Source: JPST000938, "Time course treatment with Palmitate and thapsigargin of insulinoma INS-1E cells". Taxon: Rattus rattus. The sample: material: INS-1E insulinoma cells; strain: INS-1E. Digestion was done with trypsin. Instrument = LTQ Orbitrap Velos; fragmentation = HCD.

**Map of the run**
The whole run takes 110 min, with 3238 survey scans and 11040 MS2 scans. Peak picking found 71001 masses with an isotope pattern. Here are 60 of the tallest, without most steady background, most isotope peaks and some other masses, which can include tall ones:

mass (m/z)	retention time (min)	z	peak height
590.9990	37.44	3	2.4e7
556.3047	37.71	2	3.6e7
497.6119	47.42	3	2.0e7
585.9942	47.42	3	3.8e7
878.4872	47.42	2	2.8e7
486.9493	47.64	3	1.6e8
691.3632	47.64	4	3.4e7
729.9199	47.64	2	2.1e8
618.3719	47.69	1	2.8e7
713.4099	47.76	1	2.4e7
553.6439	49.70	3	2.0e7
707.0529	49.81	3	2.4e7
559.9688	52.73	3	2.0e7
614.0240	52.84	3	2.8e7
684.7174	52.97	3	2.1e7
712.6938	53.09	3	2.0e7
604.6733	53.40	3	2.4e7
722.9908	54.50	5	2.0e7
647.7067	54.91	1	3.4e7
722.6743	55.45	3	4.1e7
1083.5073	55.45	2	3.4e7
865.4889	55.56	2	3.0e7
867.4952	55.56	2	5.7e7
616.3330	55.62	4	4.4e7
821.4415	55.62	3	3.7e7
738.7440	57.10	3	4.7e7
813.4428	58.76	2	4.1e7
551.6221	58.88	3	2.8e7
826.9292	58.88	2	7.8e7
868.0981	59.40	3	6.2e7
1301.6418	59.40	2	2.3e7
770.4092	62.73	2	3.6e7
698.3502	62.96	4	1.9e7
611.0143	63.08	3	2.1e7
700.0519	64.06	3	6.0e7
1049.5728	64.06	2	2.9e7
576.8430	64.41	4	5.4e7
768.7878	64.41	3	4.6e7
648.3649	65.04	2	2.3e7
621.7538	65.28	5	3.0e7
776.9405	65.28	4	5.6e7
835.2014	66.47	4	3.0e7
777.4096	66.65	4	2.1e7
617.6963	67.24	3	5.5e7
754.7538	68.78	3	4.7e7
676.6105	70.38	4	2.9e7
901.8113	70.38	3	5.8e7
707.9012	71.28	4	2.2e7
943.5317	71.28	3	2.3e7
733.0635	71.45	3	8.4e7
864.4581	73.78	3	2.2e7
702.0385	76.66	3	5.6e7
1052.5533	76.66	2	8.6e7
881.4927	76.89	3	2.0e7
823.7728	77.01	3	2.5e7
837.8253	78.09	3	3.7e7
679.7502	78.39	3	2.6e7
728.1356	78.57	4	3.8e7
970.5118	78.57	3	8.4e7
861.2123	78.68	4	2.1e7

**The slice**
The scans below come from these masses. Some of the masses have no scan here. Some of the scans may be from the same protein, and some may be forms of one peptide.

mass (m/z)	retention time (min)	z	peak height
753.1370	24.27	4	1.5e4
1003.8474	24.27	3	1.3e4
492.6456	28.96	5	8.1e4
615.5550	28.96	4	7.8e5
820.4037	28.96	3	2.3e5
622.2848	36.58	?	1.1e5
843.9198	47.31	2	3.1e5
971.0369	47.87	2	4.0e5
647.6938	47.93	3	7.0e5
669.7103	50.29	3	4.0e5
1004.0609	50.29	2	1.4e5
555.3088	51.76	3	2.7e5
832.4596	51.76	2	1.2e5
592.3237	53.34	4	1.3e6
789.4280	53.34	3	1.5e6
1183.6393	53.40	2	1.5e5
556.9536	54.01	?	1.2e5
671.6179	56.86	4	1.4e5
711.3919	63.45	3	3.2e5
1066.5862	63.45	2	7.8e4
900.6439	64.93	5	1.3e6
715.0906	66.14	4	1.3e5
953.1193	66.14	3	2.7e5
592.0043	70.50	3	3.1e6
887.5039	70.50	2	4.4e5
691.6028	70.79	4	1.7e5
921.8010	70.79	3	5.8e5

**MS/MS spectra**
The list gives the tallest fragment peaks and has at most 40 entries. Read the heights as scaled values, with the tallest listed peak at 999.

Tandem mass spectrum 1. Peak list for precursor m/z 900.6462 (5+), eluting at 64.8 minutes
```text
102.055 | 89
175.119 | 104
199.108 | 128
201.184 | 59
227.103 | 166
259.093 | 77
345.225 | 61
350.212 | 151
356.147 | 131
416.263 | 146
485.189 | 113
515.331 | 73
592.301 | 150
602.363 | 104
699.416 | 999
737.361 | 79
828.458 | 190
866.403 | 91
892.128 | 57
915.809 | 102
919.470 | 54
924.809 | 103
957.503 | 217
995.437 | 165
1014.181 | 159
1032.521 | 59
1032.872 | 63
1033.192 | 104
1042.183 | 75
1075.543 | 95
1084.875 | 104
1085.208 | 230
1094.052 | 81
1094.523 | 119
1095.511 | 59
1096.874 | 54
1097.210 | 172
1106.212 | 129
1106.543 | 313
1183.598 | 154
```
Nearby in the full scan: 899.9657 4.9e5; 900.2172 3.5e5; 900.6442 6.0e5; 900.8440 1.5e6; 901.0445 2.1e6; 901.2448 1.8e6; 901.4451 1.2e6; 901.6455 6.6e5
Peak annotations: 102.055: Imm-E; 175.119: y1+; 199.108: int EP-CO; 227.103: int EP; 259.093: int EE; 345.225: y3+; 350.212: y7++; 356.147: int EPE; 416.263: y4+; 485.189: int EPEE; 515.331: y5+; 592.301: y11++; 602.363: y6+; 699.416: y7+; 737.361: b4+; 828.458: y8+; 866.403: b5+; 924.809: b21+++; 957.503: y9+; 1094.523: b7+; 1095.511: b7+ iso1; 1106.212: b27+++; 1106.543: b27+++ iso1; 1183.598: y11+
Plausible peptides:
* (itraq8)-SESEEEVLLVSSSRHPDRW(diox)IVP(ox)GGGMEPEEEPSVAAVR: doubtful
* (itraq8)-SESEEEVLLVSSSRHPDRW(diox)IVPGGGM(ox)EPEEEPSVAAVR: doubtful
These differ only in where the modification sits.
Source protein: Diphosphoinositol polyphosphate phosphohydrolase 1 (Nudt3, Q566C7, Rattus norvegicus), if the peptide is right

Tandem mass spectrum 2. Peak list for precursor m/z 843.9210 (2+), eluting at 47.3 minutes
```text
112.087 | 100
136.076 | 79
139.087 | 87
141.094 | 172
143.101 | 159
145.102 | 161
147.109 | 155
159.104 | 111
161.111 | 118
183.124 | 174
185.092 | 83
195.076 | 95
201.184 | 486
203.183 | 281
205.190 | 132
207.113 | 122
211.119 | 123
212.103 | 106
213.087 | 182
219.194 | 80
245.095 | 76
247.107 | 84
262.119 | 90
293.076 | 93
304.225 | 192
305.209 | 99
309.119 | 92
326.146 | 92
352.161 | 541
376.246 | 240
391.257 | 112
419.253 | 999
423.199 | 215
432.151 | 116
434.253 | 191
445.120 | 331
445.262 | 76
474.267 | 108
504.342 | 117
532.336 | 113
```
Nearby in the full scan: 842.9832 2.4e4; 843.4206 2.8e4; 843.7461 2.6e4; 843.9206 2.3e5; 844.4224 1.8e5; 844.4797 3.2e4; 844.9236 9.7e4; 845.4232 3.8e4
Peak annotations: no ion series assigned
Plausible peptides: no reliable match

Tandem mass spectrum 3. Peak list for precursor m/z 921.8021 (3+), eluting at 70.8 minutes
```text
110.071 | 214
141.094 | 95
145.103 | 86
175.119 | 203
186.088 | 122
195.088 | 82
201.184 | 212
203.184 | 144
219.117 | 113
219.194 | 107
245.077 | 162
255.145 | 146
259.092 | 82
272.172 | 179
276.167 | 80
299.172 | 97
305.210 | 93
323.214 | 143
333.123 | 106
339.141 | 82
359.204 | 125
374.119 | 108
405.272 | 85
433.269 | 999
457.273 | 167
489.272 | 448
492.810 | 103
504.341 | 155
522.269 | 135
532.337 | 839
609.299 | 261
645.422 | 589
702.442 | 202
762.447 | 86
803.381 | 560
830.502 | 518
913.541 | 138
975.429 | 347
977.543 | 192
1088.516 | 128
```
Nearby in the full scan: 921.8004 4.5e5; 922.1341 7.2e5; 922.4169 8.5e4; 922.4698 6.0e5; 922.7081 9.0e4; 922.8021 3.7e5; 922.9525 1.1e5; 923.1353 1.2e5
Peak annotations: 110.071: Imm-H; 175.119: y1+; 186.088: int GQ; 195.088: int GH; 245.077: int DE; 255.145: y2-NH3+; 259.092: int EE; 272.172: y2+; 299.172: int LGQ; 305.210: tag ion; 333.123: int GQM(ox); 359.204: y3+; 374.119: int DEE; 405.272: a1+; 433.269: b1+; 504.341: a2+; 522.269: y4+; 532.337: b2+; 609.299: y5+; 645.422: b3+; 702.442: b4+; 803.381: y7+; 830.502: b5+; 913.541: b6-CH4SO+; 975.429: y9+; 977.543: b6+; 1088.516: y10+
Plausible peptides:
* (itraq8)-QVLGQM(ox)VIDEELLGDGHSYSPR: confident
Source protein: Proteasome subunit beta type-4 (Psmb4, G3V8U9, Rattus norvegicus)

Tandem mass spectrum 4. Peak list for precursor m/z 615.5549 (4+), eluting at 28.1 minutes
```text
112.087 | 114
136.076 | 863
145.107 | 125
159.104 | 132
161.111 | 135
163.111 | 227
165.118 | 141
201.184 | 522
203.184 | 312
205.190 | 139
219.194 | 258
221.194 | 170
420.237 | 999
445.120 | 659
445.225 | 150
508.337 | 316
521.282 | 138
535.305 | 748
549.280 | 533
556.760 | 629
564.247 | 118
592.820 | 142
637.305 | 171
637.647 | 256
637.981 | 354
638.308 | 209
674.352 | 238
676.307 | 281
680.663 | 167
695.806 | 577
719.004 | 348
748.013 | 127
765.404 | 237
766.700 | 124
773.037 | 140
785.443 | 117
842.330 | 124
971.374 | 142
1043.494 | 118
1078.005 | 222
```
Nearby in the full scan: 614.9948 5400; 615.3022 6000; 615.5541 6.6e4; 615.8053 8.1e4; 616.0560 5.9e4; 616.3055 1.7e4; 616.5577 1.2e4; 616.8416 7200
Peak annotations: 112.087: Imm-R-NH3; 136.076: Imm-Y; 420.237: b1+; 508.337: y2+; 521.282: a2+; 535.305: y8++; 549.280: b2+; 556.760: b6++; 564.247: int YRED; 592.820: y9++; 637.647: y14+++; 637.981: y14+++ iso1; 638.308: y14+++ iso2; 674.352: y10++; 680.663: y15+++; 695.806: b8++; 785.443: y5+
Plausible peptides:
* (itraq8)-DEYREDYDAGRGGYGK(itraq8): fairly confident
Source protein: Nuclear cap-binding protein subunit 2 (Ncbp2, B1WC40, Rattus norvegicus)

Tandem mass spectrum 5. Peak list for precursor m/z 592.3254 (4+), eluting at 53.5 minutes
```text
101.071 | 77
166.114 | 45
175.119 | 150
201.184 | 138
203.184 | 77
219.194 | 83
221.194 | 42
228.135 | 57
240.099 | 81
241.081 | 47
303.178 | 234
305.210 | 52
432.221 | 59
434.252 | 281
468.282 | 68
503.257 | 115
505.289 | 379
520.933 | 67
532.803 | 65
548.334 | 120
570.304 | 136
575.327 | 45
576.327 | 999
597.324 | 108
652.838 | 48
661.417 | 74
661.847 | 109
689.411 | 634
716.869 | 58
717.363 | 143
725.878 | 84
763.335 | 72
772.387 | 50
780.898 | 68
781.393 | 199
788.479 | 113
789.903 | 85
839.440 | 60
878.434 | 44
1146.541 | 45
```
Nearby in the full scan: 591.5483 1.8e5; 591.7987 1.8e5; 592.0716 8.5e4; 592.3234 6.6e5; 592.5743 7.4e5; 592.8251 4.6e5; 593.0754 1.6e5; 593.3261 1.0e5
Peak annotations: 101.071: Imm-Q; 175.119: y1+; 228.135: int VQ; 303.178: y2+; 305.210: tag ion; 432.221: y3+; 434.252: b1+; 468.282: y5++; 503.257: y4+; 505.289: b2+; 532.803: y6++; 548.334: a3+; 576.327: b3+; 597.324: y7++; 652.838: y8-H2O++; 661.417: a4+; 661.847: y8++; 689.411: b4+; 716.869: y9-H2O++; 717.363: y9-NH3++; 725.878: y9++; 780.898: y10-H2O++; 781.393: y10-NH3++; 788.479: b5+; 789.903: y10++; 839.440: y11++
Plausible peptides:
* (itraq8)-EAALVQQEEEK(itraq8)AEQR: confident
Source protein: Spliceosome associated factor 3, U4/U6 recycling protein (Sart3, D3ZAS8, Rattus norvegicus)

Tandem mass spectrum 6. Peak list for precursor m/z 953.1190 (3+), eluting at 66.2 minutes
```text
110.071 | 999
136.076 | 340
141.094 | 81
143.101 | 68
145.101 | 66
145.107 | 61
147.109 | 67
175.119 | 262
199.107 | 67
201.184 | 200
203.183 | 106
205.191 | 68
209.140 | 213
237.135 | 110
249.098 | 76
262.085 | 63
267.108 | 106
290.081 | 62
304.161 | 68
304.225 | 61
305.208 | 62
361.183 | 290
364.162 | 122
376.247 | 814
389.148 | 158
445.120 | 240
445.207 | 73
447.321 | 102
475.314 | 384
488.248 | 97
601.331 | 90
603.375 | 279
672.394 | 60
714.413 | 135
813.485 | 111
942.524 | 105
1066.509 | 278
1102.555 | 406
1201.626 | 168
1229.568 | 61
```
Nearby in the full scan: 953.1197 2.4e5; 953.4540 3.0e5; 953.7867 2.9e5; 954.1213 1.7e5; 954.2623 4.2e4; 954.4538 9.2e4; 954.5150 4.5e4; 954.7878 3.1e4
Peak annotations: 110.071: Imm-H; 136.076: Imm-Y; 175.119: y1+; 209.140: int HV-CO; 237.135: int HV; 249.098: int EH-H2O; 262.085: int C(cam)T; 267.108: int EH; 290.081: int C(cam)E; 304.161: y2+; 305.208: tag ion; 364.162: int PEH; 376.247: b1+; 389.148: int VC(cam)E; 447.321: a2+; 475.314: b2+; 488.248: y4-CH4SO+; 601.331: y5-CH4SO+; 603.375: b3+; 714.413: y6-CH4SO+; 813.485: y7-CH4SO+; 942.524: y8-CH4SO+; 1066.509: b7+; 1102.555: y9-CH4SO+; 1201.626: y10-CH4SO+; 1229.568: b8+
Plausible peptides:
* (itraq8)-AVQC(cam)TSDYPEHVC(cam)EVLLTM(ox)ER: fairly confident
Source protein: Spliceosome associated factor 3, U4/U6 recycling protein (Sart3, D3ZAS8, Rattus norvegicus)

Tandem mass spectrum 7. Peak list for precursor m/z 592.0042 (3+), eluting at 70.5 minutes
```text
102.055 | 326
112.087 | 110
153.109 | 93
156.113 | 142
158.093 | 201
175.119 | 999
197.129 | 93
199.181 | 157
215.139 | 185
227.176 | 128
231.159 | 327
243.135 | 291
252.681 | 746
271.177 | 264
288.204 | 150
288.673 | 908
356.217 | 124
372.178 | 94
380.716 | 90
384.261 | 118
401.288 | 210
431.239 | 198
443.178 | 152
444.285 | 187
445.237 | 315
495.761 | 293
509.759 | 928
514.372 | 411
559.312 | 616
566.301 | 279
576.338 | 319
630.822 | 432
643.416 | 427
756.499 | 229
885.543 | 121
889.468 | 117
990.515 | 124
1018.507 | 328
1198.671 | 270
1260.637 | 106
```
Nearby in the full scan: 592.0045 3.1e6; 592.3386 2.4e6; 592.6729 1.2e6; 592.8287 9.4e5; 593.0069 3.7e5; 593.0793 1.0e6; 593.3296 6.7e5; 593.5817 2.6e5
Peak annotations: 102.055: Imm-E; 112.087: Imm-R-NH3; 158.093: y1-NH3+; 175.119: y1+; 199.181: int IL-CO; 215.139: int EI-CO; 227.176: int IL; 231.159: b1++; 243.135: int EI; 271.177: y2-NH3+; 288.204: y2+; 288.673: b2++; 356.217: int IEI; 372.178: int EEI; 380.716: b4++; 384.261: y3-NH3+; 401.288: y3+; 443.178: int PSEE; 445.237: b5++; 509.759: b6++; 514.372: y4+; 559.312: b2-NH3+; 566.301: b7++; 576.338: b2+; 630.822: b8++; 643.416: y5+; 756.499: y6+; 885.543: y7+; 889.468: b5+; 990.515: a6+; 1018.507: b6+; 1198.671: y10+; 1260.637: b8+
Plausible peptides:
* (itraq8)-RDPSEEIEILLR: confident
Source protein: Ribosomal protein S6 kinase alpha-1 (Rps6ka1, Q63531, Rattus norvegicus)

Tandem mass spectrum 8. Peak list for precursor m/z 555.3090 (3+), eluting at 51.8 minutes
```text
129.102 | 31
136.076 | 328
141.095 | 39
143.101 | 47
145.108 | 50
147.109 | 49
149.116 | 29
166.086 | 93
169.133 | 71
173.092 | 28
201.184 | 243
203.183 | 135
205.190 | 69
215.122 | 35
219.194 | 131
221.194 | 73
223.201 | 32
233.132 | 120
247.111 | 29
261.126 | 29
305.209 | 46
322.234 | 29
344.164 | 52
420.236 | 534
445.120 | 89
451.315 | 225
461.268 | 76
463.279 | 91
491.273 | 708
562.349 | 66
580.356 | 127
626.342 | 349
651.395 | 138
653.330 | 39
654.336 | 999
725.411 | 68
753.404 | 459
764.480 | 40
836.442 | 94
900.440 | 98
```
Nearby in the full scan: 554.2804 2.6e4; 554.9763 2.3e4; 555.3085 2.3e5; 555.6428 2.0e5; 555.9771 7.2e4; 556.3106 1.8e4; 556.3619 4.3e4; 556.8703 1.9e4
Peak annotations: 136.076: Imm-Y; 233.132: int M(ox)I-CO; 247.111: int VM(ox); 261.126: int M(ox)I; 305.209: tag ion; 420.236: b1+; 451.315: y1+; 463.279: a2+; 491.273: b2+; 562.349: y2-H2O+; 580.356: y2+; 626.342: a3+; 651.395: y3+; 654.336: b3+; 725.411: a4+; 753.404: b4+; 764.480: y4+; 836.442: b5-CH4SO+; 900.440: b5+
Plausible peptides:
* (itraq8)-DAYVM(ox)IAEK(itraq8): confident
Source protein: Phosphatidylinositol 3,4,5-trisphosphate-dependent Rac exchanger 1 protein (Prex1, A0A8I6GLR6, Rattus norvegicus)

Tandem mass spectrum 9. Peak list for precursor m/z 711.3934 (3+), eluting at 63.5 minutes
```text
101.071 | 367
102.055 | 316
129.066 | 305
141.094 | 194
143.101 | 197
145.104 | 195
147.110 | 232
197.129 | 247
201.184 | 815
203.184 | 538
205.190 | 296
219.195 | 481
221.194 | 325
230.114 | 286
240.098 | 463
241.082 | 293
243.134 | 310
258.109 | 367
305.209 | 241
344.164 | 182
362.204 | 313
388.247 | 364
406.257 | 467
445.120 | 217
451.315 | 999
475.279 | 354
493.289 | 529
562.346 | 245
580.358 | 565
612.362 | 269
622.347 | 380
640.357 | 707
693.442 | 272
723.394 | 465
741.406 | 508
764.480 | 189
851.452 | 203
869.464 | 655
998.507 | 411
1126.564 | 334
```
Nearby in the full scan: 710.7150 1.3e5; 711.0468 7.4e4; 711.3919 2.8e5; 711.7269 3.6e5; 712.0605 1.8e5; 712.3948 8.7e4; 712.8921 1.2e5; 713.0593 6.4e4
Peak annotations: 101.071: Imm-Q; 102.055: Imm-E; 230.114: int TQ; 240.098: int QE-H2O; 243.134: int IE; 258.109: int QE; 305.209: tag ion; 406.257: b1+; 451.315: y1+; 475.279: b2-H2O+; 493.289: b2+; 562.346: y2-H2O+; 580.358: y2+; 612.362: a3+; 622.347: b3-H2O+; 640.357: b3+; 693.442: y3+; 723.394: b4-H2O+; 741.406: b4+; 764.480: y4+; 851.452: b5-H2O+; 869.464: b5+; 998.507: b6+; 1126.564: b7+
Plausible peptides:
* (itraq8)-TSFTQEQIEALEK(itraq8): confident
Source protein: Paired box protein Pax-6 (Pax6, P63016, Rattus norvegicus)

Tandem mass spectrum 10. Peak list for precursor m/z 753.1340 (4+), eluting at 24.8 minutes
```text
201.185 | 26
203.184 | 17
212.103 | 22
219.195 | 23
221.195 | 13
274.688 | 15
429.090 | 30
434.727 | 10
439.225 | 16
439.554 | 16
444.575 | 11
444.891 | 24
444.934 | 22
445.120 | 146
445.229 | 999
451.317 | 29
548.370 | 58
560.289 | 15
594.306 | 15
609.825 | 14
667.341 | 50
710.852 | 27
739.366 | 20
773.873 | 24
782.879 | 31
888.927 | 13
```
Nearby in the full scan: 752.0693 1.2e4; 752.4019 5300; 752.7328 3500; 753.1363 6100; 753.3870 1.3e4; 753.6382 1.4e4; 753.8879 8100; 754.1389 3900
Peak annotations: 274.688: y2++; 451.317: y1+; 548.370: y2+; 560.289: b7++; 609.825: b8++; 710.852: b10++; 739.366: b11++; 773.873: b12-H2O++; 782.879: b12++
Plausible peptides:
* (itraq8)-ANRTEENVSDGSPNAGTVEQTPK(itraq8): fairly confident
Source protein: Cyclin-dependent kinase inhibitor 1B (Cdkn1b, A0ABK0LCD0, Rattus norvegicus)

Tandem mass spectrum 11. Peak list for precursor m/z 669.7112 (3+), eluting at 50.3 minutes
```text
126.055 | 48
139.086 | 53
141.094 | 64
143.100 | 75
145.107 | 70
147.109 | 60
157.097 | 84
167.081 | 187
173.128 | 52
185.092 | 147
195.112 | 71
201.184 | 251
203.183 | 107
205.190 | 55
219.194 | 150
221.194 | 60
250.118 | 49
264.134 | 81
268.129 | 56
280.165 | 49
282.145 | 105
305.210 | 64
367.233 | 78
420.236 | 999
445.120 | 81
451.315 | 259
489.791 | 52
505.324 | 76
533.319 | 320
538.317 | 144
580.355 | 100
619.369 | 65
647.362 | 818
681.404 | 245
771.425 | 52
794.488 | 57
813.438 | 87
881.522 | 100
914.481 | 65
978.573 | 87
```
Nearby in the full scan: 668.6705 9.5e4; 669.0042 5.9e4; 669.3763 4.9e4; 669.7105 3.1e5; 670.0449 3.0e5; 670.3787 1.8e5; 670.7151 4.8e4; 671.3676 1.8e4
Peak annotations: 157.097: int PS-CO; 167.081: int PS-H2O; 185.092: int PS; 195.112: int PP; 264.134: int PPS-H2O; 282.145: int PPS; 305.210: tag ion; 420.236: b1+; 451.315: y1+; 489.791: y6++; 505.324: a2+; 533.319: b2+; 538.317: y7++; 580.355: y2+; 619.369: a3+; 647.362: b3+; 681.404: y3+; 794.488: y4+; 813.438: b5-H2O+; 881.522: y5+; 914.481: b6-H2O+; 978.573: y6+
Plausible peptides:
* (itraq8)-DINPSTPPSITEK(itraq8): confident
Source protein: Zinc transporter ZIP6 (Slc39a6, Q4V887, Rattus norvegicus)

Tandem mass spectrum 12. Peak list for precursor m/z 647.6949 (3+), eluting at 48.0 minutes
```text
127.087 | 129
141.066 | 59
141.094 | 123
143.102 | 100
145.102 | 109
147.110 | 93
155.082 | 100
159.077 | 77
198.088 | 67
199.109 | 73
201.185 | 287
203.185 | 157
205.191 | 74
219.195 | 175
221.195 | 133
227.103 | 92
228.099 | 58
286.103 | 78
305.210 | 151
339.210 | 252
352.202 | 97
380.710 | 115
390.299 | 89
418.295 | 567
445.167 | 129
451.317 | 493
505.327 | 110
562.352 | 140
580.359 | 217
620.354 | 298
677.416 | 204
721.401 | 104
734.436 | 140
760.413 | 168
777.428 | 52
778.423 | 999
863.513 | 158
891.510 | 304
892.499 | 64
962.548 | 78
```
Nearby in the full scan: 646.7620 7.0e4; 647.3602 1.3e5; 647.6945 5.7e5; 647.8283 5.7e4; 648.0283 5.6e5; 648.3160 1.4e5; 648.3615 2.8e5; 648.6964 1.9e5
Peak annotations: 127.087: int GP-CO; 141.066: int TG-H2O; 155.082: int GP; 159.077: int TG; 199.109: int PE-CO; 227.103: int PE; 305.210: tag ion; 339.210: y3++; 390.299: a1+; 418.295: b1+; 451.317: y1+; 505.327: b2+; 562.352: y2-H2O+; 580.359: y2+; 620.354: b3+; 677.416: y3+; 721.401: b4+; 734.436: y4+; 760.413: b5-H2O+; 778.423: b5+; 863.513: a6+; 891.510: b6+; 892.499: y6+; 962.548: b7+
Plausible peptides:
* (itraq8)-ISDTGLASGTGPEK(itraq8): confident
Source protein: Lysine-specific demethylase (Kdm3b, A0A8I5ZXX2, Rattus norvegicus)

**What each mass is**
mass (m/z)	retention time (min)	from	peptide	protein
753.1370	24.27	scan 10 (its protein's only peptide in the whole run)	(itraq8)-ANRTEENVSDGSPNAGTVEQTPK(itraq8)	Cdkn1b (rests on one peptide)
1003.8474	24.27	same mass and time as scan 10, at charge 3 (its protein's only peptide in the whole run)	(itraq8)-ANRTEENVSDGSPNAGTVEQTPK(itraq8)	Cdkn1b (rests on one peptide)
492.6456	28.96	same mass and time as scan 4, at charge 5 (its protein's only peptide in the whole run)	(itraq8)-DEYREDYDAGRGGYGK(itraq8)	Ncbp2 (rests on one peptide)
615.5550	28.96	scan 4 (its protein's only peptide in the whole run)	(itraq8)-DEYREDYDAGRGGYGK(itraq8)	Ncbp2 (rests on one peptide)
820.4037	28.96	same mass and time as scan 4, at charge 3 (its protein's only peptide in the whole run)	(itraq8)-DEYREDYDAGRGGYGK(itraq8)	Ncbp2 (rests on one peptide)
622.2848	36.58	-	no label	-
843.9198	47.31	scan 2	no label	-
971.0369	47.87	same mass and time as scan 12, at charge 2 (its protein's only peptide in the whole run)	(itraq8)-ISDTGLASGTGPEK(itraq8)	Kdm3b (rests on one peptide)
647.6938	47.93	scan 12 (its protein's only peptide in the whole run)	(itraq8)-ISDTGLASGTGPEK(itraq8)	Kdm3b (rests on one peptide)
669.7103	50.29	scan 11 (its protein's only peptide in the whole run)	(itraq8)-DINPSTPPSITEK(itraq8)	Slc39a6 (rests on one peptide)
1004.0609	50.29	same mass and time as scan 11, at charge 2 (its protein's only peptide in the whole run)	(itraq8)-DINPSTPPSITEK(itraq8)	Slc39a6 (rests on one peptide)
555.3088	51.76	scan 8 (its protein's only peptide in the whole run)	(itraq8)-DAYVM(ox)IAEK(itraq8)	Prex1 (rests on one peptide)
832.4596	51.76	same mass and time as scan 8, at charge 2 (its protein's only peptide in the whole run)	(itraq8)-DAYVM(ox)IAEK(itraq8)	Prex1 (rests on one peptide)
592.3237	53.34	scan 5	(itraq8)-EAALVQQEEEK(itraq8)AEQR	Sart3
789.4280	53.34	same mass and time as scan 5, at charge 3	(itraq8)-EAALVQQEEEK(itraq8)AEQR	Sart3
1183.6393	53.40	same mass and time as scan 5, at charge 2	(itraq8)-EAALVQQEEEK(itraq8)AEQR	Sart3
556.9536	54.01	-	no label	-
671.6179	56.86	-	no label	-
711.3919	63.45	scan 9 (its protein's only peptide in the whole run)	(itraq8)-TSFTQEQIEALEK(itraq8)	Pax6 (rests on one peptide)
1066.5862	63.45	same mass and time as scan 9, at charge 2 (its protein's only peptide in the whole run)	(itraq8)-TSFTQEQIEALEK(itraq8)	Pax6 (rests on one peptide)
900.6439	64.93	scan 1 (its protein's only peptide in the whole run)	(itraq8)-SESEEEVLLVSSSRHPDRW(diox)IVP(ox)GGGMEPEEEPSVAAVR (only a guess)	Nudt3, if the peptide is right (rests on one peptide)
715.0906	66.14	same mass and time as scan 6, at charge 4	(itraq8)-AVQC(cam)TSDYPEHVC(cam)EVLLTM(ox)ER	Sart3
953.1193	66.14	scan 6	(itraq8)-AVQC(cam)TSDYPEHVC(cam)EVLLTM(ox)ER	Sart3
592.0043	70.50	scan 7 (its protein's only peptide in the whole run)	(itraq8)-RDPSEEIEILLR	Rps6ka1 (rests on one peptide)
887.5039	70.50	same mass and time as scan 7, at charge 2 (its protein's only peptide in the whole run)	(itraq8)-RDPSEEIEILLR	Rps6ka1 (rests on one peptide)
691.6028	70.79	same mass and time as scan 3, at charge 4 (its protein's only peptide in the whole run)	(itraq8)-QVLGQM(ox)VIDEELLGDGHSYSPR	Psmb4 (rests on one peptide)
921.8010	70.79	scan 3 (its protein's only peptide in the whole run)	(itraq8)-QVLGQM(ox)VIDEELLGDGHSYSPR	Psmb4 (rests on one peptide)

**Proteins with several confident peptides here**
- Scans 5 and 6: 2 peptides of Spliceosome associated factor 3, U4/U6 recycling protein (Sart3, D3ZAS8, Rattus norvegicus). These scans cover residues 551-571 and 604-618 of its 978 residues.